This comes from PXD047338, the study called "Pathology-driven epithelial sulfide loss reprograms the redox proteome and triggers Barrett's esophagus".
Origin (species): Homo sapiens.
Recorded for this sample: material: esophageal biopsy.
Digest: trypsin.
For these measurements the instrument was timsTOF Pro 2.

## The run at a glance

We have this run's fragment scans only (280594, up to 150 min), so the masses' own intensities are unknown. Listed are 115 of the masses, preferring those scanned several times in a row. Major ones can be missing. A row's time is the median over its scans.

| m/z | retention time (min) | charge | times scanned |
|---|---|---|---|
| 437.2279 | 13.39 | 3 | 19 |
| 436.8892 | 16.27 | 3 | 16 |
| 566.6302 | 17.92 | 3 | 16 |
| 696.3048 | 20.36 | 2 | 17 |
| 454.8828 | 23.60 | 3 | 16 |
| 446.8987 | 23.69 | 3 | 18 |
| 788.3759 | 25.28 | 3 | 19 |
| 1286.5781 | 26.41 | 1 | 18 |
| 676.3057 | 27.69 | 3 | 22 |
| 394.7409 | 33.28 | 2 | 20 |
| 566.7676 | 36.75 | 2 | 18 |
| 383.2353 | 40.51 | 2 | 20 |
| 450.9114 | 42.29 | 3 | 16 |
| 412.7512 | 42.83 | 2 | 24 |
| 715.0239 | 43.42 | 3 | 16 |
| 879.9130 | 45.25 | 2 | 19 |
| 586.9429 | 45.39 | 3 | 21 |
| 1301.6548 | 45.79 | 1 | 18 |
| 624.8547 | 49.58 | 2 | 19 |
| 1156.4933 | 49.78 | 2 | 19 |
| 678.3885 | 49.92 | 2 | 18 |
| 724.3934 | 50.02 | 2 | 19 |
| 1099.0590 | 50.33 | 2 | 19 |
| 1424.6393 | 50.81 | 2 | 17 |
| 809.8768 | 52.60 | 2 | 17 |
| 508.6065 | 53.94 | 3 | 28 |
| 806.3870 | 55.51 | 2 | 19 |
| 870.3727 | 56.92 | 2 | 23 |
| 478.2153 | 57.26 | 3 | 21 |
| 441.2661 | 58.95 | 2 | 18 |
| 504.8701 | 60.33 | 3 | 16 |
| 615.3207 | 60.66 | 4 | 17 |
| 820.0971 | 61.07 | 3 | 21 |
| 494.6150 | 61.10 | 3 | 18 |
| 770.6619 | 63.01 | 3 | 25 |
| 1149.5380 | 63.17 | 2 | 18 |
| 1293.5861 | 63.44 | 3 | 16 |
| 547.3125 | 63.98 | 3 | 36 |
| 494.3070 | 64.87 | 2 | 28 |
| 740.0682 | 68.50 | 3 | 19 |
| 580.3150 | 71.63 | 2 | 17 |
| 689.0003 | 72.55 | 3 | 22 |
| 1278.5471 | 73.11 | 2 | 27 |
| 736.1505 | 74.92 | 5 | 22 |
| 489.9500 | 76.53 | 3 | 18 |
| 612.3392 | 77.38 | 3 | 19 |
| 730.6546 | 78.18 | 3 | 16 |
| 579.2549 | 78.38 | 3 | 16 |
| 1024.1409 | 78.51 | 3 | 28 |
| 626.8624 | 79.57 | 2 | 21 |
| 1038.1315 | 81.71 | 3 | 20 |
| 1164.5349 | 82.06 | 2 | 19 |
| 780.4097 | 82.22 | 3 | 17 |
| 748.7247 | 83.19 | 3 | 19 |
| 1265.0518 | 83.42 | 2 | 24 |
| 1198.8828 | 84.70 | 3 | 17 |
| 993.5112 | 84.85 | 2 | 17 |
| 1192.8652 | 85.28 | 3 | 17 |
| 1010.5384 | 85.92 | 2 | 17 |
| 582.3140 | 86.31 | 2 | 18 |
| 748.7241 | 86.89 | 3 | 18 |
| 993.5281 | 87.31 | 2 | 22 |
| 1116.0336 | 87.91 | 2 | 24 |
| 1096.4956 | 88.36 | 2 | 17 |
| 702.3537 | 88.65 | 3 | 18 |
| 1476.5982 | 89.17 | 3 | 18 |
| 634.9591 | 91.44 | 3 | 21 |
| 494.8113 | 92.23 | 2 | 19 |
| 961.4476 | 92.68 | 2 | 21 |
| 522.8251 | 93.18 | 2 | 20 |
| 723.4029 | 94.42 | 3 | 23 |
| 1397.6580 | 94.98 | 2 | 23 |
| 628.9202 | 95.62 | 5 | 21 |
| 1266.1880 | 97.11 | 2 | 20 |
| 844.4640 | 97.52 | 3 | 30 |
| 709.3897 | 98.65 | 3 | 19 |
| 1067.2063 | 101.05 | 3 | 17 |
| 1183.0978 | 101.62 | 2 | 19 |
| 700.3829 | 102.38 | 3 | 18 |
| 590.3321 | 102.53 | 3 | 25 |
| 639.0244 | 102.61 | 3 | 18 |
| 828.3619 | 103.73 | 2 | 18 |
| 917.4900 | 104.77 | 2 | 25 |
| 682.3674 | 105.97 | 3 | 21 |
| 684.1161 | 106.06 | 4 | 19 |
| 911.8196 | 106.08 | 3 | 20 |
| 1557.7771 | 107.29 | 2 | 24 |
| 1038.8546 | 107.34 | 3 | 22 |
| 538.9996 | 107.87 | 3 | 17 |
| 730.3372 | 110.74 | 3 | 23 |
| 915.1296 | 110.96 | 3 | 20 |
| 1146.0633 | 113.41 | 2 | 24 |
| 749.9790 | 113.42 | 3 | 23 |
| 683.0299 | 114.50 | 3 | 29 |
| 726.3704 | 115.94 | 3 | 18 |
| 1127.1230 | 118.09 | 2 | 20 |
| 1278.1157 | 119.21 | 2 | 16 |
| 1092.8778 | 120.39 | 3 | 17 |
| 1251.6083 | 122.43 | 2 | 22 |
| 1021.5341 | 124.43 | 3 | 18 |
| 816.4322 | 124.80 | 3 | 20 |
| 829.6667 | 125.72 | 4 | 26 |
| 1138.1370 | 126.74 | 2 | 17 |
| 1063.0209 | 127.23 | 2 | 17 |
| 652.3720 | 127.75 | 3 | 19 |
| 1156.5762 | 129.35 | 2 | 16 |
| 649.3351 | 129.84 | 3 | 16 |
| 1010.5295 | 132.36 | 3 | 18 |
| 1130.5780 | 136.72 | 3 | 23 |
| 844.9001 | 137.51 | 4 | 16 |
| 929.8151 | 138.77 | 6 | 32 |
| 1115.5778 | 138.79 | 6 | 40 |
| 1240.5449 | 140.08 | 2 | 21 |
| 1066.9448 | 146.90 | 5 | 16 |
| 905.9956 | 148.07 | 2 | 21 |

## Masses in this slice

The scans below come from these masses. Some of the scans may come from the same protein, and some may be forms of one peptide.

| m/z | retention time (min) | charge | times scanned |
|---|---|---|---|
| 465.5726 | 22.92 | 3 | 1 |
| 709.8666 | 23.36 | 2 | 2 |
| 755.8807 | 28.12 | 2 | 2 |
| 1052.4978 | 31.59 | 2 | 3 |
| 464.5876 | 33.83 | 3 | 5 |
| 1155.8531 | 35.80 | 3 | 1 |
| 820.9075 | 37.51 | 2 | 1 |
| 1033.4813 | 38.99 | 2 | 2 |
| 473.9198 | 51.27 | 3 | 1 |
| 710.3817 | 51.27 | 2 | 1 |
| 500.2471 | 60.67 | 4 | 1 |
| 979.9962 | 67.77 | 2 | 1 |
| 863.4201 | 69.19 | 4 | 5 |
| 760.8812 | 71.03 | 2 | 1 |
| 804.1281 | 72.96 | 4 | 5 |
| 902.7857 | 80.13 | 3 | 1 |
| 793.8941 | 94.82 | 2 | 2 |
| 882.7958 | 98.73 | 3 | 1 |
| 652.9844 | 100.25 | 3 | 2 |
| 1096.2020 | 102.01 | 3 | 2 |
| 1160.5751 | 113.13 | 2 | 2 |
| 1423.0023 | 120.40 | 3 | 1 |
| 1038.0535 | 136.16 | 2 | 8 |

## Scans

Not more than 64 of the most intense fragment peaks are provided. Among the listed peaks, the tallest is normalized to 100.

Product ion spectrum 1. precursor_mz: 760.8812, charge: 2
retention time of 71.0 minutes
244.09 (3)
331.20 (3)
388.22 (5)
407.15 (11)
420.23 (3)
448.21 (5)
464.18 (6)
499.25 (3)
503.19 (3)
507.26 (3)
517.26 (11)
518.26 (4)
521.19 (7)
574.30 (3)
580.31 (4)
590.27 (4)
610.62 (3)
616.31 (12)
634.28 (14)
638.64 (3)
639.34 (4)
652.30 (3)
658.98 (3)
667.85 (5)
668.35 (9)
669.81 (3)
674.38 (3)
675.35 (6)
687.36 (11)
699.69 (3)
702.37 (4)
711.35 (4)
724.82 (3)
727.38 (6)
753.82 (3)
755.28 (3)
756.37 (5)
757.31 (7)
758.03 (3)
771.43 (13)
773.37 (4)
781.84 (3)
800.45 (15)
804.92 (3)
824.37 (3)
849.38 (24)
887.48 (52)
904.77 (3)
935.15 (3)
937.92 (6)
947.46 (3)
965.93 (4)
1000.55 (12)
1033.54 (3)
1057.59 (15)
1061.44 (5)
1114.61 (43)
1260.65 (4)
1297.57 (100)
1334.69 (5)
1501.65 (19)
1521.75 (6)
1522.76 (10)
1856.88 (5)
Putative peptide: DAGYGGISLAVEGPSK - 0.99
Protein: Filamin-B (FLNB, O75369)
Identified fragments:
244.09 (3) <b3>
331.20 (3) <y3>
388.22 (5) <y4>
407.15 (11) <b4>
420.23 (3) <?>
448.21 (5) <?>
464.18 (6) <b5>
499.25 (3) <y5-H2O>
503.19 (3) <b6-H2O>
507.26 (3) <?>
517.26 (11) <y5>
518.26 (4) <?>
521.19 (7) <b6>
574.30 (3) <?>
580.31 (4) <?>
590.27 (4) <?>
610.62 (3) <?>
616.31 (12) <?>
634.28 (14) <b7>
638.64 (3) <?>
639.34 (4) <y13²⁺>
652.30 (3) <?>
658.98 (3) <?>
667.85 (5) <y14²⁺>
668.35 (9) <?>
669.81 (3) <?>
674.38 (3) <?>
675.35 (6) <?>
687.36 (11) <y7>
699.69 (3) <?>
702.37 (4) <?>
711.35 (4) <?>
724.82 (3) <?>
727.38 (6) <?>
753.82 (3) <?>
755.28 (3) <?>
756.37 (5) <?>
757.31 (7) <?>
758.03 (3) <?>
771.43 (13) <?>
773.37 (4) <?>
781.84 (3) <?>
800.45 (15) <y8>
804.92 (3) <?>
824.37 (3) <?>
849.38 (24) <?>
887.48 (52) <y9>
904.77 (3) <?>
935.15 (3) <?>
937.92 (6) <?>
947.46 (3) <?>
965.93 (4) <?>
1000.55 (12) <y10>
1033.54 (3) <?>
1057.59 (15) <y11>
1061.44 (5) <?>
1114.61 (43) <y12>
1260.65 (4) <y13-NH3>
1297.57 (100) <?>
1334.69 (5) <y14>
1501.65 (19) <?>
1521.75 (6) <?>
1522.76 (10) <?>
1856.88 (5) <?>

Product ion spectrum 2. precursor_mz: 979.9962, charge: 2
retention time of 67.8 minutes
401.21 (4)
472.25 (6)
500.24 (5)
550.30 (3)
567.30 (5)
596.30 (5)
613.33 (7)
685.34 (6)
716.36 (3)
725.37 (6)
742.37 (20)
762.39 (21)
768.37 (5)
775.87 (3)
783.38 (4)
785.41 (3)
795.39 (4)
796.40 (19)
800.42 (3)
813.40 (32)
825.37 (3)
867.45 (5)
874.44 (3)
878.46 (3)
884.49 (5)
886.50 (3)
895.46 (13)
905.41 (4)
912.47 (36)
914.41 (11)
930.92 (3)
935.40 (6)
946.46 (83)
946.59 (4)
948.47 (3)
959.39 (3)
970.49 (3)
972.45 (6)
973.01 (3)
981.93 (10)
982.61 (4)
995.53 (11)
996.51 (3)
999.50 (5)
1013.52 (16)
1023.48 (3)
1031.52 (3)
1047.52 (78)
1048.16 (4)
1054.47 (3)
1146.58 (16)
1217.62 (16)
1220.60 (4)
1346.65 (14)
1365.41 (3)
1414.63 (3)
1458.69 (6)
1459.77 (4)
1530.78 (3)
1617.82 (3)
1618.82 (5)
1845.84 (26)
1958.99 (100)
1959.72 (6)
Putative peptide: VNQSALEAVTPSPSFQQR - 0.99
Protein: DCC-interacting protein 13-alpha (APPL1, Q9UKG1)
Identified fragments:
401.21 (4) <?>
472.25 (6) <a5>
500.24 (5) <b5>
550.30 (3) <?>
567.30 (5) <?>
596.30 (5) <b6-NH3>
613.33 (7) <b6>
685.34 (6) <?>
716.36 (3) <?>
725.37 (6) <?>
742.37 (20) <b7>
762.39 (21) <y6>
768.37 (5) <?>
775.87 (3) <?>
783.38 (4) <?>
785.41 (3) <a8>
795.39 (4) <b8-H2O>
796.40 (19) <?>
800.42 (3) <y15-H2O²⁺>
813.40 (32) <b8>
825.37 (3) <?>
867.45 (5) <?>
874.44 (3) <?>
878.46 (3) <?>
884.49 (5) <?>
886.50 (3) <?>
895.46 (13) <?>
905.41 (4) <?>
912.47 (36) <b9>
914.41 (11) <?>
930.92 (3) <?>
935.40 (6) <?>
946.46 (83) <y8>
946.59 (4) <?>
948.47 (3) <?>
959.39 (3) <?>
970.49 (3) <?>
972.45 (6) <?>
973.01 (3) <?>
981.93 (10) <?>
982.61 (4) <?>
995.53 (11) <b10-H2O>
996.51 (3) <b10-NH3>
999.50 (5) <?>
1013.52 (16) <b10>
1023.48 (3) <?>
1031.52 (3) <?>
1047.52 (78) <y9>
1048.16 (4) <?>
1054.47 (3) <?>
1146.58 (16) <y10>
1217.62 (16) <y11>
1220.60 (4) <?>
1346.65 (14) <y12>
1365.41 (3) <?>
1414.63 (3) <?>
1458.69 (6) <?>
1459.77 (4) <y13>
1530.78 (3) <y14>
1617.82 (3) <y15>
1618.82 (5) <y15+i>
1845.84 (26) <?>
1958.99 (100) <p>
1959.72 (6) <?>

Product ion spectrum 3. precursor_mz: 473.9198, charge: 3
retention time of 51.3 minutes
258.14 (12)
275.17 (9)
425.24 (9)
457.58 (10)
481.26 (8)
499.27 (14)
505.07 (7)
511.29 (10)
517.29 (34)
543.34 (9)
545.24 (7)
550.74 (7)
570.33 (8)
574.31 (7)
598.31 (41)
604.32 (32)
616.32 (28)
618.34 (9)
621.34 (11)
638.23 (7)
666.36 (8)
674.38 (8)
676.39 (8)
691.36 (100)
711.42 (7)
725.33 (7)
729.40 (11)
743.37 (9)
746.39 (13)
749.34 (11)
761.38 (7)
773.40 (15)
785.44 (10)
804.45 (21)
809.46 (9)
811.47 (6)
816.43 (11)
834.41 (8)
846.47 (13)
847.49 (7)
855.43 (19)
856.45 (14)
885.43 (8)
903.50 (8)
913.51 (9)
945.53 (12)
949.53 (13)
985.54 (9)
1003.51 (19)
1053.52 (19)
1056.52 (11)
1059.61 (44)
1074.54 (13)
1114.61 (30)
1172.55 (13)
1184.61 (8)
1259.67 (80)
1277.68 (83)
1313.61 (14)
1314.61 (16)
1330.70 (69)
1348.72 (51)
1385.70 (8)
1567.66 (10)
Putative peptide: SSWRVISSIEQK - 0.99
Protein: 14-3-3 protein beta/alpha (YWHAB, P31946) (or a close relative)
Identified fragments:
258.14 (12) <y2-NH3>
275.17 (9) <y2>
425.24 (9) <?>
457.58 (10) <?>
481.26 (8) <?>
499.27 (14) <?>
505.07 (7) <?>
511.29 (10) <?>
517.29 (34) <y4>
543.34 (9) <?>
545.24 (7) <?>
550.74 (7) <?>
570.33 (8) <?>
574.31 (7) <?>
598.31 (41) <b5-H2O>
604.32 (32) <y5>
616.32 (28) <b5>
618.34 (9) <?>
621.34 (11) <?>
638.23 (7) <?>
666.36 (8) <?>
674.38 (8) <?>
676.39 (8) <?>
691.36 (100) <y6>
711.42 (7) <?>
725.33 (7) <?>
729.40 (11) <b6>
743.37 (9) <?>
746.39 (13) <?>
749.34 (11) <?>
761.38 (7) <?>
773.40 (15) <?>
785.44 (10) <?>
804.45 (21) <y7>
809.46 (9) <?>
811.47 (6) <?>
816.43 (11) <b7>
834.41 (8) <?>
846.47 (13) <?>
847.49 (7) <?>
855.43 (19) <?>
856.45 (14) <?>
885.43 (8) <b8-H2O>
903.50 (8) <y8>
913.51 (9) <?>
945.53 (12) <?>
949.53 (13) <?>
985.54 (9) <?>
1003.51 (19) <?>
1053.52 (19) <?>
1056.52 (11) <?>
1059.61 (44) <y9>
1074.54 (13) <?>
1114.61 (30) <?>
1172.55 (13) <?>
1184.61 (8) <?>
1259.67 (80) <?>
1277.68 (83) <?>
1313.61 (14) <?>
1314.61 (16) <?>
1330.70 (69) <?>
1348.72 (51) <?>
1385.70 (8) <?>
1567.66 (10) <?>

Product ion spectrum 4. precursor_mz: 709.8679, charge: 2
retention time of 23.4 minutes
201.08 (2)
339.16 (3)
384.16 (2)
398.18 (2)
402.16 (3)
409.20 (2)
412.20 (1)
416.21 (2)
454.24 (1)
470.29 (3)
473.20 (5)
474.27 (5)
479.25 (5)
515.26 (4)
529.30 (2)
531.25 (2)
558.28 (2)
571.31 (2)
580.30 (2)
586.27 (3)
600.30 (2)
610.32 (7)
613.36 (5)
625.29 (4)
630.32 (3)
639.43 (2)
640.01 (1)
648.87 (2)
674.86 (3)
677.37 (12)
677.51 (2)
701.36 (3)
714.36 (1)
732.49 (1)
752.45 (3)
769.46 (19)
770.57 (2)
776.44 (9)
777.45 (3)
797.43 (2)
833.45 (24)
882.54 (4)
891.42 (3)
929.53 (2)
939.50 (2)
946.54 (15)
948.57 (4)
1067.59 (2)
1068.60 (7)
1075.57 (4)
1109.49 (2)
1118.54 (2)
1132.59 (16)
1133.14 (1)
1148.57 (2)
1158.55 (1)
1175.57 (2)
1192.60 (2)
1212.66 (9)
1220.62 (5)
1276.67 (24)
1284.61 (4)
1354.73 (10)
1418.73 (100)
Putative peptide: AAGSGELGVTM[+15.9949]KGPK - 0.99
Protein: Filamin-B (FLNB, O75369)
Identified fragments:
201.08 (2) <?>
339.16 (3) <?>
384.16 (2) <?>
398.18 (2) <?>
402.16 (3) <?>
409.20 (2) <?>
412.20 (1) <?>
416.21 (2) <?>
454.24 (1) <?>
470.29 (3) <?>
473.20 (5) <b6>
474.27 (5) <?>
479.25 (5) <?>
515.26 (4) <?>
529.30 (2) <?>
531.25 (2) <?>
558.28 (2) <y11-NH3²⁺>
571.31 (2) <?>
580.30 (2) <?>
586.27 (3) <?>
600.30 (2) <?>
610.32 (7) <y12²⁺>
613.36 (5) <y6-CH4SO>
625.29 (4) <b8-H2O>
630.32 (3) <y13-NH3²⁺>
639.43 (2) <?>
640.01 (1) <?>
648.87 (2) <?>
674.86 (3) <?>
677.37 (12) <y6>
677.51 (2) <?>
701.36 (3) <p-NH3²⁺>
714.36 (1) <?>
732.49 (1) <?>
752.45 (3) <?>
769.46 (19) <y8-CH4SO>
770.57 (2) <?>
776.44 (9) <y7>
777.45 (3) <?>
797.43 (2) <?>
833.45 (24) <y8>
882.54 (4) <y9-CH4SO>
891.42 (3) <?>
929.53 (2) <y9-NH3>
939.50 (2) <?>
946.54 (15) <y9>
948.57 (4) <?>
1067.59 (2) <?>
1068.60 (7) <y11-CH4SO>
1075.57 (4) <y10>
1109.49 (2) <?>
1118.54 (2) <b12>
1132.59 (16) <y11>
1133.14 (1) <?>
1148.57 (2) <?>
1158.55 (1) <b13-NH3>
1175.57 (2) <b13>
1192.60 (2) <?>
1212.66 (9) <y13-CH4SO>
1220.62 (5) <?>
1276.67 (24) <y13>
1284.61 (4) <?>
1354.73 (10) <?>
1418.73 (100) <p>

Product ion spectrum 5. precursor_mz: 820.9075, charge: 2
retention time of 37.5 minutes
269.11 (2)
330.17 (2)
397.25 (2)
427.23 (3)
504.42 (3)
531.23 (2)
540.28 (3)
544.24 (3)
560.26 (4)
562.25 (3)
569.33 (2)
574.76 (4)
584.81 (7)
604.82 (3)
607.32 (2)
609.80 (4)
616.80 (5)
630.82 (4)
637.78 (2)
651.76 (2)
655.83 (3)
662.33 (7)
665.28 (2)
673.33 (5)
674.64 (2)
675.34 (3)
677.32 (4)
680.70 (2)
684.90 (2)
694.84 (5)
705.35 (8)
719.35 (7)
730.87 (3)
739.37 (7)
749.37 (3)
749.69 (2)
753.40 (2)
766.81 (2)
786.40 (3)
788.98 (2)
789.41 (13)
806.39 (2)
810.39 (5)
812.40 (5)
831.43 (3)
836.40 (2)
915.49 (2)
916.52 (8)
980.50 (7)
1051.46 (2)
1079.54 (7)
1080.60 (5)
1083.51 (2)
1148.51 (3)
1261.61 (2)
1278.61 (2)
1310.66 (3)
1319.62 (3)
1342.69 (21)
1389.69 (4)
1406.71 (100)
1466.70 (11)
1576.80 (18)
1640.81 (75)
Putative peptide: YAPTEVGLHEM[+15.9949]HIK - 0.99
Protein: Filamin-B (FLNB, O75369)
Identified fragments:
269.11 (2) <?>
330.17 (2) <?>
397.25 (2) <y3>
427.23 (3) <?>
504.42 (3) <?>
531.23 (2) <?>
540.28 (3) <y9²⁺>
544.24 (3) <b5-H2O>
560.26 (4) <?>
562.25 (3) <b5>
569.33 (2) <?>
574.76 (4) <?>
584.81 (7) <?>
604.82 (3) <y10²⁺>
607.32 (2) <?>
609.80 (4) <?>
616.80 (5) <?>
630.82 (4) <?>
637.78 (2) <?>
651.76 (2) <?>
655.83 (3) <?>
662.33 (7) <?>
665.28 (2) <?>
673.33 (5) <y5>
674.64 (2) <?>
675.34 (3) <?>
677.32 (4) <?>
680.70 (2) <?>
684.90 (2) <?>
694.84 (5) <?>
705.35 (8) <?>
719.35 (7) <?>
730.87 (3) <y13-NH3²⁺>
739.37 (7) <y13²⁺>
749.37 (3) <?>
749.69 (2) <?>
753.40 (2) <?>
766.81 (2) <?>
786.40 (3) <?>
788.98 (2) <?>
789.41 (13) <?>
806.39 (2) <?>
810.39 (5) <y6>
812.40 (5) <p-NH3²⁺>
831.43 (3) <b8>
836.40 (2) <?>
915.49 (2) <?>
916.52 (8) <?>
980.50 (7) <y8>
1051.46 (2) <?>
1079.54 (7) <b10-H2O>
1080.60 (5) <?>
1083.51 (2) <?>
1148.51 (3) <?>
1261.61 (2) <?>
1278.61 (2) <?>
1310.66 (3) <?>
1319.62 (3) <?>
1342.69 (21) <?>
1389.69 (4) <y12-NH3>
1406.71 (100) <y12>
1466.70 (11) <?>
1576.80 (18) <?>
1640.81 (75) <p>

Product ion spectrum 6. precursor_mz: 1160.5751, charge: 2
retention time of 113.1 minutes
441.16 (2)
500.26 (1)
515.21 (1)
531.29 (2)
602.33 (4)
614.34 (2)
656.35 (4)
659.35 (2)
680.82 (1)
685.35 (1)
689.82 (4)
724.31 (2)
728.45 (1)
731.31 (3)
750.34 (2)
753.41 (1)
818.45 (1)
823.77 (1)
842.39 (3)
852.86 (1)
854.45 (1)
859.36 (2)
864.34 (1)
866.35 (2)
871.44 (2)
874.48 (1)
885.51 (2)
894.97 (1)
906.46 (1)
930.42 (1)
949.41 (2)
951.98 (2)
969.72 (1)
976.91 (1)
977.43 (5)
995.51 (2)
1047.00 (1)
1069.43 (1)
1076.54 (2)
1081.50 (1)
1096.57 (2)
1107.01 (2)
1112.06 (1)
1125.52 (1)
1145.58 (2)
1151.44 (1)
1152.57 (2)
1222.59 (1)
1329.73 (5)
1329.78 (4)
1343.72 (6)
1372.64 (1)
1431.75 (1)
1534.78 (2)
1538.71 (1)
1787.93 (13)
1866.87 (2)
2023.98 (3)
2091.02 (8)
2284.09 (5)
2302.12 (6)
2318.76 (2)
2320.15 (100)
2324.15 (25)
Putative peptide: TQTSDPAM[+31.9898]LPTM[+15.9949]IGLLAEAGVR - 0.40
Protein: D-3-phosphoglycerate dehydrogenase (PHGDH, O43175), if the peptide is right
Identified fragments:
441.16 (2) <?>
500.26 (1) <?>
515.21 (1) <b5-H2O>
531.29 (2) <y5>
602.33 (4) <y6>
614.34 (2) <?>
656.35 (4) <?>
659.35 (2) <?>
680.82 (1) <?>
685.35 (1) <?>
689.82 (4) <?>
724.31 (2) <?>
728.45 (1) <?>
731.31 (3) <?>
750.34 (2) <?>
753.41 (1) <?>
818.45 (1) <?>
823.77 (1) <?>
842.39 (3) <?>
852.86 (1) <?>
854.45 (1) <?>
859.36 (2) <?>
864.34 (1) <b8>
866.35 (2) <?>
871.44 (2) <?>
874.48 (1) <?>
885.51 (2) <y9>
894.97 (1) <?>
906.46 (1) <?>
930.42 (1) <?>
949.41 (2) <?>
951.98 (2) <y18²⁺>
969.72 (1) <?>
976.91 (1) <?>
977.43 (5) <b9>
995.51 (2) <y19²⁺>
1047.00 (1) <?>
1069.43 (1) <?>
1076.54 (2) <?>
1081.50 (1) <?>
1096.57 (2) <?>
1107.01 (2) <?>
1112.06 (1) <?>
1125.52 (1) <?>
1145.58 (2) <?>
1151.44 (1) <?>
1152.57 (2) <?>
1222.59 (1) <?>
1329.73 (5) <?>
1329.78 (4) <?>
1343.72 (6) <y13>
1372.64 (1) <?>
1431.75 (1) <?>
1534.78 (2) <?>
1538.71 (1) <?>
1787.93 (13) <y17>
1866.87 (2) <?>
2023.98 (3) <?>
2091.02 (8) <y20>
2284.09 (5) <?>
2302.12 (6) <?>
2318.76 (2) <?>
2320.15 (100) <p>
2324.15 (25) <?>

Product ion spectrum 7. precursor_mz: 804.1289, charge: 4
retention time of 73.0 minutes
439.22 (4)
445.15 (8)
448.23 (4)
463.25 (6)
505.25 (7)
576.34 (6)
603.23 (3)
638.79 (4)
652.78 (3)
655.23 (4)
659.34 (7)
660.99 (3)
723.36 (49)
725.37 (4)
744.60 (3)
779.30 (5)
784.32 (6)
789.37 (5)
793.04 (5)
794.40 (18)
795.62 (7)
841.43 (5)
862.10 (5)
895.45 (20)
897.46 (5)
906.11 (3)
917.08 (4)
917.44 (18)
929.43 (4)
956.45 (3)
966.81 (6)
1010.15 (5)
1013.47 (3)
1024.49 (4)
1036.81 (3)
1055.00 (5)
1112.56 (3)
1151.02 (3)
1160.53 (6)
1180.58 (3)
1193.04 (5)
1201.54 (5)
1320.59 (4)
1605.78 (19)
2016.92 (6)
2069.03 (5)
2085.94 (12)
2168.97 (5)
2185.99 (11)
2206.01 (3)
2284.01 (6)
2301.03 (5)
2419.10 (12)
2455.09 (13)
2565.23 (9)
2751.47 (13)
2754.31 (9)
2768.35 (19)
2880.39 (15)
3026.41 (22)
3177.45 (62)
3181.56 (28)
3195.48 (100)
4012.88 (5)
Putative peptide: no confident match

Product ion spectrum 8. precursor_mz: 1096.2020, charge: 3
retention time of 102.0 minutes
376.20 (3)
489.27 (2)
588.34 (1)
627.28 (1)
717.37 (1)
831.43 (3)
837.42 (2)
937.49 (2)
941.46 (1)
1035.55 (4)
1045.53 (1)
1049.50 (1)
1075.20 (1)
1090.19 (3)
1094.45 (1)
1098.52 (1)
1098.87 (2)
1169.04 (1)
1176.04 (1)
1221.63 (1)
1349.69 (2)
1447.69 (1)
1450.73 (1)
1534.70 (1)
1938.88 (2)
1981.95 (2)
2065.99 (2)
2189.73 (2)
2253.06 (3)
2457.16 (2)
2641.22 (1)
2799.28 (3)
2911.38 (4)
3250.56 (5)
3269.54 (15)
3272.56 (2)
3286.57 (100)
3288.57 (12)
Putative peptide: LNDHFPLVVWQTGSGTQTNM[+15.9949]NVNEVISNR - 0.90
Protein: Fumarate hydratase, mitochondrial (FH, P07954)
Identified fragments:
376.20 (3) <?>
489.27 (2) <y4>
588.34 (1) <y5>
627.28 (1) <b5>
717.37 (1) <y6>
831.43 (3) <y7>
837.42 (2) <b7>
937.49 (2) <?>
941.46 (1) <?>
1035.55 (4) <b9>
1045.53 (1) <?>
1049.50 (1) <?>
1075.20 (1) <?>
1090.19 (3) <p-H2O³⁺>
1094.45 (1) <?>
1098.52 (1) <?>
1098.87 (2) <?>
1169.04 (1) <?>
1176.04 (1) <y21²⁺>
1221.63 (1) <b10>
1349.69 (2) <b11>
1447.69 (1) <b26-NH3²⁺>
1450.73 (1) <b12>
1534.70 (1) <y13>
1938.88 (2) <?>
1981.95 (2) <b18>
2065.99 (2) <?>
2189.73 (2) <?>
2253.06 (3) <?>
2457.16 (2) <?>
2641.22 (1) <?>
2799.28 (3) <?>
2911.38 (4) <b26>
3250.56 (5) <?>
3269.54 (15) <?>
3272.56 (2) <?>
3286.57 (100) <p>
3288.57 (12) <?>

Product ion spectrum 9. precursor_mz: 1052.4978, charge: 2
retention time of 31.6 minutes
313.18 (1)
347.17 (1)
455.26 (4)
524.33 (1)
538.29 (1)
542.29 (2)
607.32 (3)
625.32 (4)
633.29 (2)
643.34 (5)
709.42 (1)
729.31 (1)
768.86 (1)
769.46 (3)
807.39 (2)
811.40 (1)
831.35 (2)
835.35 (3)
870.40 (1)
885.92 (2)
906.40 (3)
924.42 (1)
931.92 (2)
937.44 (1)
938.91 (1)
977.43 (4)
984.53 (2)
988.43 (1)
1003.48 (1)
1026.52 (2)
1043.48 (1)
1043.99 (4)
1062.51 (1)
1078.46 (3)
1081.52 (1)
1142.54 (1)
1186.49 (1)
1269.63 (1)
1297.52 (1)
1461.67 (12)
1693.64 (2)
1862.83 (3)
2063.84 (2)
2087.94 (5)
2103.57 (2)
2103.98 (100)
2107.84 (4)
Putative peptide: IQAAASTPTNATAASDANTGDR - 0.99
Protein: Glycogen synthase kinase-3 beta (GSK3B, P49841)
Identified fragments:
313.18 (1) <b3>
347.17 (1) <y3>
455.26 (4) <b5>
524.33 (1) <?>
538.29 (1) <?>
542.29 (2) <b6>
607.32 (3) <?>
625.32 (4) <b7-H2O>
633.29 (2) <y6>
643.34 (5) <b7>
709.42 (1) <?>
729.31 (1) <?>
768.86 (1) <?>
769.46 (3) <?>
807.39 (2) <?>
811.40 (1) <?>
831.35 (2) <?>
835.35 (3) <y8>
870.40 (1) <?>
885.92 (2) <?>
906.40 (3) <y9>
924.42 (1) <?>
931.92 (2) <y20²⁺>
937.44 (1) <?>
938.91 (1) <?>
977.43 (4) <y10>
984.53 (2) <?>
988.43 (1) <?>
1003.48 (1) <?>
1026.52 (2) <b11>
1043.48 (1) <p-H2O²⁺>
1043.99 (4) <p-NH3²⁺>
1062.51 (1) <?>
1078.46 (3) <y11>
1081.52 (1) <?>
1142.54 (1) <?>
1186.49 (1) <?>
1269.63 (1) <b14>
1297.52 (1) <?>
1461.67 (12) <y15>
1693.64 (2) <?>
1862.83 (3) <y20>
2063.84 (2) <?>
2087.94 (5) <?>
2103.57 (2) <?>
2103.98 (100) <p>
2107.84 (4) <?>

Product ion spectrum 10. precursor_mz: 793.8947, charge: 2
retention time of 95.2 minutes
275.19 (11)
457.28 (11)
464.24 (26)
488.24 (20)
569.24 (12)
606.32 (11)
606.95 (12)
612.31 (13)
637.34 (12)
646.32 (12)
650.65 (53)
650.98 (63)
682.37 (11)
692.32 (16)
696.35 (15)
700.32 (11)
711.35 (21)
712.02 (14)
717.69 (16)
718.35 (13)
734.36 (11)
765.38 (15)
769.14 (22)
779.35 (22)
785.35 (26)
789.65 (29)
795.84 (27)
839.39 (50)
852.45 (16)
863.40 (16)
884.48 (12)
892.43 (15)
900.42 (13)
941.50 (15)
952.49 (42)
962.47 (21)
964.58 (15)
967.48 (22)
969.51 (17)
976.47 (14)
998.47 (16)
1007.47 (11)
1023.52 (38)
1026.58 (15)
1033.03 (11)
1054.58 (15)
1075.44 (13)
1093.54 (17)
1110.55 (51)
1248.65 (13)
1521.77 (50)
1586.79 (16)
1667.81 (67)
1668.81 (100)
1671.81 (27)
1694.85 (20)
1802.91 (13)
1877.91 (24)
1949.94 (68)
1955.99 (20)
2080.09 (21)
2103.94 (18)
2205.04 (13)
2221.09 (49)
Putative peptide: not identified

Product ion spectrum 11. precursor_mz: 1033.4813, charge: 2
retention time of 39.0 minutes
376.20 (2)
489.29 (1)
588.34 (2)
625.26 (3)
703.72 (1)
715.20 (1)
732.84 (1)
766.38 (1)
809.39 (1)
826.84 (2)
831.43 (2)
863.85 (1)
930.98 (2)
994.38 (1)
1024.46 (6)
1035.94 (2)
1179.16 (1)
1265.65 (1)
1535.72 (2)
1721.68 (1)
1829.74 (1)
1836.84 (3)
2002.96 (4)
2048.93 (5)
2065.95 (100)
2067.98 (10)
Putative peptide: QTGSGTQTNM[+15.9949]NVNEVISNR - 0.90
Protein: Fumarate hydratase, mitochondrial (FH, P07954)
Identified fragments:
376.20 (2) <y3>
489.29 (1) <y4>
588.34 (2) <y5>
625.26 (3) <?>
703.72 (1) <?>
715.20 (1) <?>
732.84 (1) <?>
766.38 (1) <?>
809.39 (1) <y14-H2O²⁺>
826.84 (2) <?>
831.43 (2) <y7>
863.85 (1) <?>
930.98 (2) <?>
994.38 (1) <?>
1024.46 (6) <p-H2O²⁺>
1035.94 (2) <?>
1179.16 (1) <?>
1265.65 (1) <?>
1535.72 (2) <?>
1721.68 (1) <?>
1829.74 (1) <?>
1836.84 (3) <y17>
2002.96 (4) <?>
2048.93 (5) <?>
2065.95 (100) <p>
2067.98 (10) <?>

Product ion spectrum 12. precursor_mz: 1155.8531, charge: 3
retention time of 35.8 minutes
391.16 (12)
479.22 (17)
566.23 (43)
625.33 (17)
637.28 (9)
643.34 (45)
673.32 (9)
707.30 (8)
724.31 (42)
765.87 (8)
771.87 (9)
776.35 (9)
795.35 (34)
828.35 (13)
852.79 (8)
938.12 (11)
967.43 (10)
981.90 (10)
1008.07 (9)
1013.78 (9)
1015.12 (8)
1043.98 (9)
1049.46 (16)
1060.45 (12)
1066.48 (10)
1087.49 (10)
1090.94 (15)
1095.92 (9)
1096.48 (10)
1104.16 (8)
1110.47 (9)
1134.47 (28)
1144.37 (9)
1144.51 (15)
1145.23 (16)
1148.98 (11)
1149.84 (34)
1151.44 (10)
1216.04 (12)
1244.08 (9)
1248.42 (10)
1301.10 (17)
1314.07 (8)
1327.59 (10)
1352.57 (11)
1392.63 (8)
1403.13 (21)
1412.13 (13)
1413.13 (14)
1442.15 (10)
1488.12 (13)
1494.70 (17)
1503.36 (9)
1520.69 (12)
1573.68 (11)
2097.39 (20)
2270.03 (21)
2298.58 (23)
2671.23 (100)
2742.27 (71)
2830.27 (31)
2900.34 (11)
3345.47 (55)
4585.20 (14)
Putative peptide: IQAAASTPTNATAASDANTGDRGQTNNAASASASNST - 0.60
Protein: Glycogen synthase kinase-3 beta (GSK3B, P49841), if the peptide is right
Identified fragments:
391.16 (12) <?>
479.22 (17) <y5>
566.23 (43) <y6>
625.33 (17) <b7-H2O>
637.28 (9) <y7>
643.34 (45) <b7>
673.32 (9) <?>
707.30 (8) <?>
724.31 (42) <y8>
765.87 (8) <?>
771.87 (9) <?>
776.35 (9) <?>
795.35 (34) <y9>
828.35 (13) <?>
852.79 (8) <?>
938.12 (11) <?>
967.43 (10) <?>
981.90 (10) <?>
1008.07 (9) <?>
1013.78 (9) <?>
1015.12 (8) <?>
1043.98 (9) <?>
1049.46 (16) <?>
1060.45 (12) <?>
1066.48 (10) <?>
1087.49 (10) <?>
1090.94 (15) <?>
1095.92 (9) <?>
1096.48 (10) <?>
1104.16 (8) <?>
1110.47 (9) <?>
1134.47 (28) <y24²⁺>
1144.37 (9) <?>
1144.51 (15) <?>
1145.23 (16) <?>
1148.98 (11) <?>
1149.84 (34) <p-H2O³⁺>
1151.44 (10) <?>
1216.04 (12) <?>
1244.08 (9) <?>
1248.42 (10) <?>
1301.10 (17) <?>
1314.07 (8) <?>
1327.59 (10) <b28-NH3²⁺>
1352.57 (11) <?>
1392.63 (8) <?>
1403.13 (21) <y30-H2O²⁺>
1412.13 (13) <y30²⁺>
1413.13 (14) <?>
1442.15 (10) <b31-NH3²⁺>
1488.12 (13) <?>
1494.70 (17) <?>
1503.36 (9) <?>
1520.69 (12) <b33-H2O²⁺>
1573.68 (11) <?>
2097.39 (20) <?>
2270.03 (21) <?>
2298.58 (23) <?>
2671.23 (100) <b28>
2742.27 (71) <b29>
2830.27 (31) <?>
2900.34 (11) <b31>
3345.47 (55) <?>
4585.20 (14) <?>

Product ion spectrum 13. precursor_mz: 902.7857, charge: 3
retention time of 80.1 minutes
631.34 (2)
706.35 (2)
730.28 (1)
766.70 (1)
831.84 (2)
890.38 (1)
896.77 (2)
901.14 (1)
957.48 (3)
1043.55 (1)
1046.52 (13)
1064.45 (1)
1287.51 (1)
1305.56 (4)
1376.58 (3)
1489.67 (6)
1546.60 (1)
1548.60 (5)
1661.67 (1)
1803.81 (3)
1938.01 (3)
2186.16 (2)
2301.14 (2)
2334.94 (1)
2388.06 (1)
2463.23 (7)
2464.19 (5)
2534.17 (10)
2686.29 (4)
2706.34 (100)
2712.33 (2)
Putative peptide: IEYDTFGELKVPNDKYYGAQTVR - 0.90
Protein: Fumarate hydratase, mitochondrial (FH, P07954)
Identified fragments:
631.34 (2) <y6>
706.35 (2) <y12²⁺>
730.28 (1) <?>
766.70 (1) <?>
831.84 (2) <?>
890.38 (1) <?>
896.77 (2) <p-H2O³⁺>
901.14 (1) <?>
957.48 (3) <y8>
1043.55 (1) <?>
1046.52 (13) <?>
1064.45 (1) <?>
1287.51 (1) <?>
1305.56 (4) <?>
1376.58 (3) <?>
1489.67 (6) <?>
1546.60 (1) <?>
1548.60 (5) <?>
1661.67 (1) <?>
1803.81 (3) <?>
1938.01 (3) <y17>
2186.16 (2) <y19>
2301.14 (2) <y20>
2334.94 (1) <?>
2388.06 (1) <?>
2463.23 (7) <?>
2464.19 (5) <y21>
2534.17 (10) <?>
2686.29 (4) <?>
2706.34 (100) <p>
2712.33 (2) <?>

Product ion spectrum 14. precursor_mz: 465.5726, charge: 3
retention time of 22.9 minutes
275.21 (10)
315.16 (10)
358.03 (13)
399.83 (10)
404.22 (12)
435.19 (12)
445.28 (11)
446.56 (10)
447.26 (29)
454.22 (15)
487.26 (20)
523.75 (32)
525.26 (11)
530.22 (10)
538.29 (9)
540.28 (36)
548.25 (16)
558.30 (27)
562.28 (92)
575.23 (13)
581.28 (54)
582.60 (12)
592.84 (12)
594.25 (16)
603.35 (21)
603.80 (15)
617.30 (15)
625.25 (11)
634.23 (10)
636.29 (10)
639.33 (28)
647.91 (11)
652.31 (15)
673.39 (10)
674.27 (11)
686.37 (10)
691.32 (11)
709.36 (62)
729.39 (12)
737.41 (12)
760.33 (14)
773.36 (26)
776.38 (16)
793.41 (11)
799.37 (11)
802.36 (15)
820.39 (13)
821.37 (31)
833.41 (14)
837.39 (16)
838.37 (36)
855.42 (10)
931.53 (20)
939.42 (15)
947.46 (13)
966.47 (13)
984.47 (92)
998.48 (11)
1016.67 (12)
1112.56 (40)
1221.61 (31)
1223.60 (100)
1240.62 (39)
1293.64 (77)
Putative peptide: GPQKFQFDGDKK - 0.99
Protein: 6-phosphogluconate dehydrogenase, decarboxylating (PGD, P52209)
Identified fragments:
275.21 (10) <y2>
315.16 (10) <?>
358.03 (13) <?>
399.83 (10) <?>
404.22 (12) <?>
435.19 (12) <?>
445.28 (11) <?>
446.56 (10) <?>
447.26 (29) <y4>
454.22 (15) <?>
487.26 (20) <?>
523.75 (32) <?>
525.26 (11) <?>
530.22 (10) <?>
538.29 (9) <?>
540.28 (36) <b5-H2O>
548.25 (16) <?>
558.30 (27) <b5>
562.28 (92) <y5>
575.23 (13) <?>
581.28 (54) <?>
582.60 (12) <?>
592.84 (12) <?>
594.25 (16) <?>
603.35 (21) <?>
603.80 (15) <?>
617.30 (15) <?>
625.25 (11) <?>
634.23 (10) <?>
636.29 (10) <?>
639.33 (28) <?>
647.91 (11) <?>
652.31 (15) <?>
673.39 (10) <?>
674.27 (11) <?>
686.37 (10) <b6>
691.32 (11) <?>
709.36 (62) <y6>
729.39 (12) <?>
737.41 (12) <?>
760.33 (14) <?>
773.36 (26) <?>
776.38 (16) <?>
793.41 (11) <?>
799.37 (11) <?>
802.36 (15) <?>
820.39 (13) <y7-NH3>
821.37 (31) <?>
833.41 (14) <b7>
837.39 (16) <y7>
838.37 (36) <?>
855.42 (10) <?>
931.53 (20) <?>
939.42 (15) <?>
947.46 (13) <?>
966.47 (13) <y8-H2O>
984.47 (92) <y8>
998.48 (11) <?>
1016.67 (12) <?>
1112.56 (40) <y9>
1221.61 (31) <?>
1223.60 (100) <y10-NH3>
1240.62 (39) <y10>
1293.64 (77) <?>

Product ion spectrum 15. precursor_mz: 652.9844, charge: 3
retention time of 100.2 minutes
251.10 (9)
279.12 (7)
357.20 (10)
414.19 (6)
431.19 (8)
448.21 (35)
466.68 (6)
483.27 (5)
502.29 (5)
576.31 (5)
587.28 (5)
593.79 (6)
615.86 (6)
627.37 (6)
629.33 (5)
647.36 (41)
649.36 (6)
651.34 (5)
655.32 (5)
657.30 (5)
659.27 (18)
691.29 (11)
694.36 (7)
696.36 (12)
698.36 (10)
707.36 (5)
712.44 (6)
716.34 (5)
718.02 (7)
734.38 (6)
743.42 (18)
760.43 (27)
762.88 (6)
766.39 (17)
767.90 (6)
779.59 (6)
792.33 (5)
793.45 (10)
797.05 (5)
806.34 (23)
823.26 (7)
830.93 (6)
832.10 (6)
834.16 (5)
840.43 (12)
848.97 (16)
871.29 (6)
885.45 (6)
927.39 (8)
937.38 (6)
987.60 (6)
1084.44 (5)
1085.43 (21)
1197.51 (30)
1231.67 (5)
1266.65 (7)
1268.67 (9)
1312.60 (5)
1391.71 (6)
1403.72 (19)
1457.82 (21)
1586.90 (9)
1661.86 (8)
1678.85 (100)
Putative peptide: DYFGAHTYELLAKPGQF - 0.99
Protein: 6-phosphogluconate dehydrogenase, decarboxylating (PGD, P52209)
Identified fragments:
251.10 (9) <a2>
279.12 (7) <?>
357.20 (10) <?>
414.19 (6) <?>
431.19 (8) <y4-NH3>
448.21 (35) <y4>
466.68 (6) <?>
483.27 (5) <?>
502.29 (5) <?>
576.31 (5) <y5>
587.28 (5) <?>
593.79 (6) <?>
615.86 (6) <?>
627.37 (6) <?>
629.33 (5) <?>
647.36 (41) <y6>
649.36 (6) <?>
651.34 (5) <?>
655.32 (5) <?>
657.30 (5) <?>
659.27 (18) <?>
691.29 (11) <b6>
694.36 (7) <?>
696.36 (12) <?>
698.36 (10) <?>
707.36 (5) <?>
712.44 (6) <?>
716.34 (5) <?>
718.02 (7) <?>
734.38 (6) <?>
743.42 (18) <y7-NH3>
760.43 (27) <y7>
762.88 (6) <?>
766.39 (17) <y14²⁺>
767.90 (6) <?>
779.59 (6) <?>
792.33 (5) <b7>
793.45 (10) <?>
797.05 (5) <?>
806.34 (23) <?>
823.26 (7) <?>
830.93 (6) <y15-H2O²⁺>
832.10 (6) <?>
834.16 (5) <?>
840.43 (12) <?>
848.97 (16) <?>
871.29 (6) <?>
885.45 (6) <?>
927.39 (8) <?>
937.38 (6) <b8-H2O>
987.60 (6) <?>
1084.44 (5) <b9>
1085.43 (21) <?>
1197.51 (30) <b10>
1231.67 (5) <?>
1266.65 (7) <y11>
1268.67 (9) <?>
1312.60 (5) <?>
1391.71 (6) <?>
1403.72 (19) <y12>
1457.82 (21) <?>
1586.90 (9) <?>
1661.86 (8) <y15-NH3>
1678.85 (100) <y15>

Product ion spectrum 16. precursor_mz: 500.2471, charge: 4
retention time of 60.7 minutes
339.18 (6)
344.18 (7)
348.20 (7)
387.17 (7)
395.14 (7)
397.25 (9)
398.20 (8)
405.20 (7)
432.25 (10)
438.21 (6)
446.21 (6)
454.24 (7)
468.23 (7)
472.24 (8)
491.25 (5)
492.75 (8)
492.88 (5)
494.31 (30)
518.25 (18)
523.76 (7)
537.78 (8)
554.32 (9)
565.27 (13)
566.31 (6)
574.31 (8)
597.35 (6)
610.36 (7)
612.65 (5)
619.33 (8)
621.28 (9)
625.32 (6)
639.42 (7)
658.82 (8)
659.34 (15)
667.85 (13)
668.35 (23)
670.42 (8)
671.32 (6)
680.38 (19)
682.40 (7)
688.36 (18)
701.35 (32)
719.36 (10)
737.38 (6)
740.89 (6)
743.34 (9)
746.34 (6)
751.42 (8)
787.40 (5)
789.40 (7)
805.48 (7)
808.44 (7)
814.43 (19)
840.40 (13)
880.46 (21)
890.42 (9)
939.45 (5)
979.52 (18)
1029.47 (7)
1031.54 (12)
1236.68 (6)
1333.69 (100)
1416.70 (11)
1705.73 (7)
Putative peptide: YGPSLM[+15.9949]PGGNKEAWPHIK - 0.90
Protein: 6-phosphogluconate dehydrogenase, decarboxylating (PGD, P52209)
Identified fragments:
339.18 (6) <?>
344.18 (7) <?>
348.20 (7) <int PHI>
387.17 (7) <b4-H2O>
395.14 (7) <?>
397.25 (9) <y3>
398.20 (8) <?>
405.20 (7) <?>
432.25 (10) <?>
438.21 (6) <?>
446.21 (6) <?>
454.24 (7) <int PGGNK>
468.23 (7) <?>
472.24 (8) <?>
491.25 (5) <?>
492.75 (8) <?>
492.88 (5) <?>
494.31 (30) <y4>
518.25 (18) <b5>
523.76 (7) <?>
537.78 (8) <?>
554.32 (9) <?>
565.27 (13) <?>
566.31 (6) <?>
574.31 (8) <?>
597.35 (6) <?>
610.36 (7) <?>
612.65 (5) <?>
619.33 (8) <?>
621.28 (9) <?>
625.32 (6) <?>
639.42 (7) <?>
658.82 (8) <?>
659.34 (15) <?>
667.85 (13) <?>
668.35 (23) <?>
670.42 (8) <?>
671.32 (6) <?>
680.38 (19) <y5>
682.40 (7) <?>
688.36 (18) <?>
701.35 (32) <?>
719.36 (10) <?>
737.38 (6) <?>
740.89 (6) <y13²⁺>
743.34 (9) <?>
746.34 (6) <?>
751.42 (8) <y6>
787.40 (5) <?>
789.40 (7) <?>
805.48 (7) <?>
808.44 (7) <?>
814.43 (19) <?>
840.40 (13) <?>
880.46 (21) <y7>
890.42 (9) <?>
939.45 (5) <?>
979.52 (18) <?>
1029.47 (7) <?>
1031.54 (12) <?>
1236.68 (6) <?>
1333.69 (100) <y12>
1416.70 (11) <?>
1705.73 (7) <?>

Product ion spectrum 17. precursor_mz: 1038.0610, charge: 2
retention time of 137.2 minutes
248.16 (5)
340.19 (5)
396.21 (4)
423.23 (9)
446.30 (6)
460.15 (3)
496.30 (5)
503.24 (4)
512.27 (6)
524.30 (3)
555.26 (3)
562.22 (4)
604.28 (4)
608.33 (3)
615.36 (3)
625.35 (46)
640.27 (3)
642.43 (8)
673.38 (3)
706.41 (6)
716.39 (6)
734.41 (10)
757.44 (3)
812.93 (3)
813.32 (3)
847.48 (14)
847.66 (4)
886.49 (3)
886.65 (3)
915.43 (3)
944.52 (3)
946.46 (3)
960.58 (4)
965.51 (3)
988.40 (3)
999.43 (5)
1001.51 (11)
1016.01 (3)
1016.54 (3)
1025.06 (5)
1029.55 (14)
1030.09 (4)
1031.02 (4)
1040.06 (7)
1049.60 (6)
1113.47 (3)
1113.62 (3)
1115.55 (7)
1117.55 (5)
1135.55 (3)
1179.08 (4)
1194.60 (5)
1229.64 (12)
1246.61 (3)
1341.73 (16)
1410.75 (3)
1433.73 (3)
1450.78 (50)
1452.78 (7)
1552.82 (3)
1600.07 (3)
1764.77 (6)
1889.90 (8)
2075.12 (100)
Putative peptide: no confident match

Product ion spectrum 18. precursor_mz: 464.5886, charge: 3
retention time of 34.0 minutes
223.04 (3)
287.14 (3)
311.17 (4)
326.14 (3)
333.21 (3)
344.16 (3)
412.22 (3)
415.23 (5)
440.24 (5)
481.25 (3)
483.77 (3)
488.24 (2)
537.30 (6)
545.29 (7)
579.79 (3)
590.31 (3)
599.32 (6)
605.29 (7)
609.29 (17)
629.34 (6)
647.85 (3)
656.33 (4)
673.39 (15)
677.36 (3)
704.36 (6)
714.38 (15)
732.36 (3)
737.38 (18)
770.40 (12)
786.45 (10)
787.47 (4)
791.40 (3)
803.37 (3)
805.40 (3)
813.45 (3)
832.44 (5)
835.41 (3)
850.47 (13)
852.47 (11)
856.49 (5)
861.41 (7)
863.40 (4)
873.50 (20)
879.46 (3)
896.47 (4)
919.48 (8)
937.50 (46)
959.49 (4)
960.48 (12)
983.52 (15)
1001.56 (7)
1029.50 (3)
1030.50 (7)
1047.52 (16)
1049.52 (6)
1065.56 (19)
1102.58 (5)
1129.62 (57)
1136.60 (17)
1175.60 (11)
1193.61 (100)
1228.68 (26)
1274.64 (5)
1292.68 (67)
Putative peptide: VVGAQSLKEM[+15.9949]VSK - 0.99
Protein: 6-phosphogluconate dehydrogenase, decarboxylating (PGD, P52209)
Identified fragments:
223.04 (3) <?>
287.14 (3) <?>
311.17 (4) <?>
326.14 (3) <?>
333.21 (3) <y3>
344.16 (3) <int GAQS>
412.22 (3) <?>
415.23 (5) <?>
440.24 (5) <?>
481.25 (3) <?>
483.77 (3) <?>
488.24 (2) <?>
537.30 (6) <?>
545.29 (7) <y5-CH4SO>
579.79 (3) <?>
590.31 (3) <?>
599.32 (6) <?>
605.29 (7) <?>
609.29 (17) <y5>
629.34 (6) <?>
647.85 (3) <?>
656.33 (4) <?>
673.39 (15) <y6-CH4SO>
677.36 (3) <?>
704.36 (6) <?>
714.38 (15) <?>
732.36 (3) <?>
737.38 (18) <y6>
770.40 (12) <?>
786.45 (10) <?>
787.47 (4) <?>
791.40 (3) <?>
803.37 (3) <?>
805.40 (3) <?>
813.45 (3) <?>
832.44 (5) <?>
835.41 (3) <?>
850.47 (13) <y7>
852.47 (11) <?>
856.49 (5) <?>
861.41 (7) <?>
863.40 (4) <?>
873.50 (20) <y8-CH4SO>
879.46 (3) <?>
896.47 (4) <?>
919.48 (8) <y8-H2O>
937.50 (46) <y8>
959.49 (4) <?>
960.48 (12) <?>
983.52 (15) <?>
1001.56 (7) <y9-CH4SO>
1029.50 (3) <?>
1030.50 (7) <?>
1047.52 (16) <?>
1049.52 (6) <?>
1065.56 (19) <y9>
1102.58 (5) <?>
1129.62 (57) <y11-CH4SO>
1136.60 (17) <y10>
1175.60 (11) <y11-H2O>
1193.61 (100) <y11>
1228.68 (26) <y12-CH4SO>
1274.64 (5) <?>
1292.68 (67) <y12>

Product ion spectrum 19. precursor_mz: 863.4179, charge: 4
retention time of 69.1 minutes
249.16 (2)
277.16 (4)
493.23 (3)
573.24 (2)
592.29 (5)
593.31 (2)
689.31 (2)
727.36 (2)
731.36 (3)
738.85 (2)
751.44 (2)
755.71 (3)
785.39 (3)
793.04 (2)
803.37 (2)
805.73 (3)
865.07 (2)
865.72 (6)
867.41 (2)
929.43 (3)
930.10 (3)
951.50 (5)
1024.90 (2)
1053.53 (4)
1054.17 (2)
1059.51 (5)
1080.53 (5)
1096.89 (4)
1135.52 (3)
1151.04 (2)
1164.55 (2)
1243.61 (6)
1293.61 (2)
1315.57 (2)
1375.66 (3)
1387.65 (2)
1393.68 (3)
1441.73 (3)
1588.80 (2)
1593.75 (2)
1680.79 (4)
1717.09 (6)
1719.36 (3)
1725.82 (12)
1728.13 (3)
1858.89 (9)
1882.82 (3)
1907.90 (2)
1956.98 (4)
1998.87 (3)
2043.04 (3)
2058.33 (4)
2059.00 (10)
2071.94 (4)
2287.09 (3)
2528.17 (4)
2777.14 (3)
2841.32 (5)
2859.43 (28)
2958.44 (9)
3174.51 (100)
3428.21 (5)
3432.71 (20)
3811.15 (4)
Putative peptide: YLSEVASGDNKQTTVSNSQQAYQEAFEISKK - 0.90
Protein: 14-3-3 protein beta/alpha (YWHAB, P31946)
Identified fragments:
249.16 (2) <a2>
277.16 (4) <b2>
493.23 (3) <b4>
573.24 (2) <?>
592.29 (5) <b5>
593.31 (2) <?>
689.31 (2) <?>
727.36 (2) <?>
731.36 (3) <?>
738.85 (2) <b14-H2O²⁺>
751.44 (2) <y6>
755.71 (3) <?>
785.39 (3) <y13²⁺>
793.04 (2) <?>
803.37 (2) <?>
805.73 (3) <y21³⁺>
865.07 (2) <?>
865.72 (6) <?>
867.41 (2) <?>
929.43 (3) <y16²⁺>
930.10 (3) <y25³⁺>
951.50 (5) <y8>
1024.90 (2) <?>
1053.53 (4) <?>
1054.17 (2) <?>
1059.51 (5) <?>
1080.53 (5) <?>
1096.89 (4) <?>
1135.52 (3) <?>
1151.04 (2) <?>
1164.55 (2) <b11>
1243.61 (6) <?>
1293.61 (2) <?>
1315.57 (2) <?>
1375.66 (3) <b13-H2O>
1387.65 (2) <?>
1393.68 (3) <b13>
1441.73 (3) <y12>
1588.80 (2) <?>
1593.75 (2) <b15>
1680.79 (4) <b16>
1717.09 (6) <?>
1719.36 (3) <?>
1725.82 (12) <p²⁺>
1728.13 (3) <?>
1858.89 (9) <?>
1882.82 (3) <?>
1907.90 (2) <?>
1956.98 (4) <y17>
1998.87 (3) <?>
2043.04 (3) <?>
2058.33 (4) <?>
2059.00 (10) <?>
2071.94 (4) <?>
2287.09 (3) <y20>
2528.17 (4) <?>
2777.14 (3) <?>
2841.32 (5) <y26-H2O>
2859.43 (28) <y26>
2958.44 (9) <y27>
3174.51 (100) <y29>
3428.21 (5) <?>
3432.71 (20) <?>
3811.15 (4) <?>

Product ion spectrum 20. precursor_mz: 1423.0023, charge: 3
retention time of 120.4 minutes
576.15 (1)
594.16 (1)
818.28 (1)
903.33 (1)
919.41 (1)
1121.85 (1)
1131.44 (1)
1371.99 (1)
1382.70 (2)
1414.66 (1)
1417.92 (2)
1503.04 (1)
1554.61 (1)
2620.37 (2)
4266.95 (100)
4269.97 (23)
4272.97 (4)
Putative peptide: EM[+15.9949]DSDIETM[+15.9949]QQTIEDLEVASDPLYVPDPDPTKFPVNR - 0.60
Protein: DCC-interacting protein 13-alpha (APPL1, Q9UKG1), if the peptide is right
Identified fragments:
576.15 (1) <b5-H2O>
594.16 (1) <b5>
818.28 (1) <b7-H2O>
903.33 (1) <?>
919.41 (1) <?>
1121.85 (1) <?>
1131.44 (1) <?>
1371.99 (1) <?>
1382.70 (2) <y12>
1414.66 (1) <?>
1417.92 (2) <?>
1503.04 (1) <?>
1554.61 (1) <b13>
2620.37 (2) <?>
4266.95 (100) <p>
4269.97 (23) <?>
4272.97 (4) <?>

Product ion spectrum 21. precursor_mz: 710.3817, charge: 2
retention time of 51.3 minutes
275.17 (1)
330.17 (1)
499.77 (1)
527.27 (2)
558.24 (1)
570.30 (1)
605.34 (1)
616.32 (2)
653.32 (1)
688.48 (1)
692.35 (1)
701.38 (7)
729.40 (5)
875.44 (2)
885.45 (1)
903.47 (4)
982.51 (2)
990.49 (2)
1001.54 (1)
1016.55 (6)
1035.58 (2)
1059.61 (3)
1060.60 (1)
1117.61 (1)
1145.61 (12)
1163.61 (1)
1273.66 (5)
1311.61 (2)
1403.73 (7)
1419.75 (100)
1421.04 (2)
The same neutral mass as scan 3, at another charge and at about the same time. The peaks in common include scan 3's b5, b6, y2 and y9.
Putative peptide: SSWRVISSIEQK - 0.99
Protein: 14-3-3 protein beta/alpha (YWHAB, P31946) (or a close relative)
Identified fragments:
275.17 (1) <y2>
330.17 (1) <int SIE>
499.77 (1) <b9-H2O²⁺>
527.27 (2) <?>
558.24 (1) <?>
570.30 (1) <?>
605.34 (1) <?>
616.32 (2) <b5>
653.32 (1) <?>
688.48 (1) <?>
692.35 (1) <?>
701.38 (7) <p-H2O²⁺>
729.40 (5) <b6>
875.44 (2) <?>
885.45 (1) <b8-H2O>
903.47 (4) <b8>
982.51 (2) <?>
990.49 (2) <?>
1001.54 (1) <?>
1016.55 (6) <b9>
1035.58 (2) <?>
1059.61 (3) <y9>
1060.60 (1) <?>
1117.61 (1) <?>
1145.61 (12) <b10>
1163.61 (1) <?>
1273.66 (5) <b11>
1311.61 (2) <?>
1403.73 (7) <?>
1419.75 (100) <p>
1421.04 (2) <?>

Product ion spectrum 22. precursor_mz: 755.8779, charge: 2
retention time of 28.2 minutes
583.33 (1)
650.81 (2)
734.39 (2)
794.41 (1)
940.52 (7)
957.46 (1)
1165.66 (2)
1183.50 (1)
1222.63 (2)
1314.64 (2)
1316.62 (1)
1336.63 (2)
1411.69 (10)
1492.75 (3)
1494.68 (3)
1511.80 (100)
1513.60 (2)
Putative peptide: VPNDKYYGAQTVR - 0.90
Protein: Fumarate hydratase, mitochondrial (FH, P07954)
Identified fragments:
583.33 (1) <?>
650.81 (2) <?>
734.39 (2) <?>
794.41 (1) <y7>
940.52 (7) <?>
957.46 (1) <y8>
1165.66 (2) <?>
1183.50 (1) <?>
1222.63 (2) <?>
1314.64 (2) <y11>
1316.62 (1) <?>
1336.63 (2) <b12>
1411.69 (10) <y12>
1492.75 (3) <?>
1494.68 (3) <?>
1511.80 (100) <?>
1513.60 (2) <?>

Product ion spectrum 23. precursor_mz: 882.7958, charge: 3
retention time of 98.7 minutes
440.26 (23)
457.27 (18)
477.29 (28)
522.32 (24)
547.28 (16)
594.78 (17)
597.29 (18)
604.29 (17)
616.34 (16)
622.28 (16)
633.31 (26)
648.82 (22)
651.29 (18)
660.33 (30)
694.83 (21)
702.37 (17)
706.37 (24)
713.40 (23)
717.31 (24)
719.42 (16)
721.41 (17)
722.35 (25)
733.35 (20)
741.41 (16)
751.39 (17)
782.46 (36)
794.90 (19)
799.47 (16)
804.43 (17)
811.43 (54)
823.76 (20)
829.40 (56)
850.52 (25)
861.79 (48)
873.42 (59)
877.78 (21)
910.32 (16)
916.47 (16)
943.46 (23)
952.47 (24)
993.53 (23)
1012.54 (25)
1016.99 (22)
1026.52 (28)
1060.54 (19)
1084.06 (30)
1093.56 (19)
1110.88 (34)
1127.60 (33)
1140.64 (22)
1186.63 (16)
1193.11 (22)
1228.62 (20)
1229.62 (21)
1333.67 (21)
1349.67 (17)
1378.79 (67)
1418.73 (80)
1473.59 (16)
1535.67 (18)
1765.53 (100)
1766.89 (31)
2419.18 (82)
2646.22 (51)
Putative peptide: INKLM[+15.9949]NESLM[+15.9949]LVTALNPHIGYDK - 0.90
Protein: Fumarate hydratase, mitochondrial (FH, P07954)
Identified fragments:
440.26 (23) <?>
457.27 (18) <?>
477.29 (28) <?>
522.32 (24) <?>
547.28 (16) <?>
594.78 (17) <b10-H2O²⁺>
597.29 (18) <?>
604.29 (17) <?>
616.34 (16) <b5>
622.28 (16) <?>
633.31 (26) <?>
648.82 (22) <?>
651.29 (18) <?>
660.33 (30) <b11²⁺>
694.83 (21) <?>
702.37 (17) <?>
706.37 (24) <?>
713.40 (23) <?>
717.31 (24) <?>
719.42 (16) <?>
721.41 (17) <?>
722.35 (25) <?>
733.35 (20) <?>
741.41 (16) <?>
751.39 (17) <b13-H2O²⁺>
782.46 (36) <?>
794.90 (19) <?>
799.47 (16) <?>
804.43 (17) <?>
811.43 (54) <?>
823.76 (20) <?>
829.40 (56) <y7>
850.52 (25) <?>
861.79 (48) <?>
873.42 (59) <?>
877.78 (21) <?>
910.32 (16) <?>
916.47 (16) <?>
943.46 (23) <y8>
952.47 (24) <?>
993.53 (23) <?>
1012.54 (25) <?>
1016.99 (22) <?>
1026.52 (28) <b18²⁺>
1060.54 (19) <?>
1084.06 (30) <?>
1093.56 (19) <?>
1110.88 (34) <?>
1127.60 (33) <y10>
1140.64 (22) <?>
1186.63 (16) <?>
1193.11 (22) <b21²⁺>
1228.62 (20) <y11>
1229.62 (21) <y11+i>
1333.67 (21) <?>
1349.67 (17) <?>
1378.79 (67) <?>
1418.73 (80) <b12>
1473.59 (16) <?>
1535.67 (18) <?>
1765.53 (100) <?>
1766.89 (31) <?>
2419.18 (82) <y21>
2646.22 (51) <?>

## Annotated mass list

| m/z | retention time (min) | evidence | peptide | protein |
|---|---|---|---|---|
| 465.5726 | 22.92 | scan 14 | GPQKFQFDGDKK | PGD |
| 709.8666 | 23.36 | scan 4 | AAGSGELGVTM[+15.9949]KGPK | FLNB |
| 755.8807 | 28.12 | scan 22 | VPNDKYYGAQTVR | FH |
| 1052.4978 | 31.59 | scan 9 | IQAAASTPTNATAASDANTGDR | GSK3B |
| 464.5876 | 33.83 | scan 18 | VVGAQSLKEM[+15.9949]VSK | PGD |
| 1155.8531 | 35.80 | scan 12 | IQAAASTPTNATAASDANTGDRGQTNNAASASASNST (uncertain) | GSK3B, if the peptide is right |
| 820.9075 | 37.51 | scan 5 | YAPTEVGLHEM[+15.9949]HIK | FLNB |
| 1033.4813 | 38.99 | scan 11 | QTGSGTQTNM[+15.9949]NVNEVISNR | FH |
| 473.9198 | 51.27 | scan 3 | SSWRVISSIEQK | YWHAB (or a close relative) |
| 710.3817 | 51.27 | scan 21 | SSWRVISSIEQK | YWHAB (or a close relative) |
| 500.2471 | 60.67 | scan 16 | YGPSLM[+15.9949]PGGNKEAWPHIK | PGD |
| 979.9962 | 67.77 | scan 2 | VNQSALEAVTPSPSFQQR | APPL1 |
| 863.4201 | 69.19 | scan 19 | YLSEVASGDNKQTTVSNSQQAYQEAFEISKK | YWHAB |
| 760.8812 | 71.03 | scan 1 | DAGYGGISLAVEGPSK | FLNB |
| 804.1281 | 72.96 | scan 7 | unknown | - |
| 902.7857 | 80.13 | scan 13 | IEYDTFGELKVPNDKYYGAQTVR | FH |
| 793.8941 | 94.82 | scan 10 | unknown | - |
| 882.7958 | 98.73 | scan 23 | INKLM[+15.9949]NESLM[+15.9949]LVTALNPHIGYDK | FH |
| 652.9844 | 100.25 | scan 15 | DYFGAHTYELLAKPGQF | PGD |
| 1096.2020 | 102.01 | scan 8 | LNDHFPLVVWQTGSGTQTNM[+15.9949]NVNEVISNR | FH |
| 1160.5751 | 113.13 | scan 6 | TQTSDPAM[+31.9898]LPTM[+15.9949]IGLLAEAGVR (only a guess) | PHGDH, if the peptide is right |
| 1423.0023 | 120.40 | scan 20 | EM[+15.9949]DSDIETM[+15.9949]QQTIEDLEVASDPLYVPDPDPTKFPVNR (uncertain) | APPL1, if the peptide is right |
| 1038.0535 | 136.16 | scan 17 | unknown | - |

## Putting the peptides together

- Scans 1, 4 and 5: 3 peptides of Filamin-B (FLNB, O75369). These scans cover residues 481-495, 1788-1801 and 2029-2044 of its 2602 residues.
- Scans 3, 19 and 21: 2 peptides of 14-3-3 protein beta/alpha (YWHAB, P31946). These scans cover residues 59-70 and 130-160 of its 246 residues. 1 of the peptides could also come from a close relative.
- Scans 8, 11, 13, 22 and 23: 5 peptides of Fumarate hydratase, mitochondrial (FH, P07954). These scans cover residues 52-74, 132-160 and 445-467 of its 510 residues.
- Scans 14, 15, 16 and 18: 4 peptides of 6-phosphogluconate dehydrogenase, decarboxylating (PGD, P52209). These scans cover residues 52-64, 137-154, 306-317 and 448-464 of its 483 residues.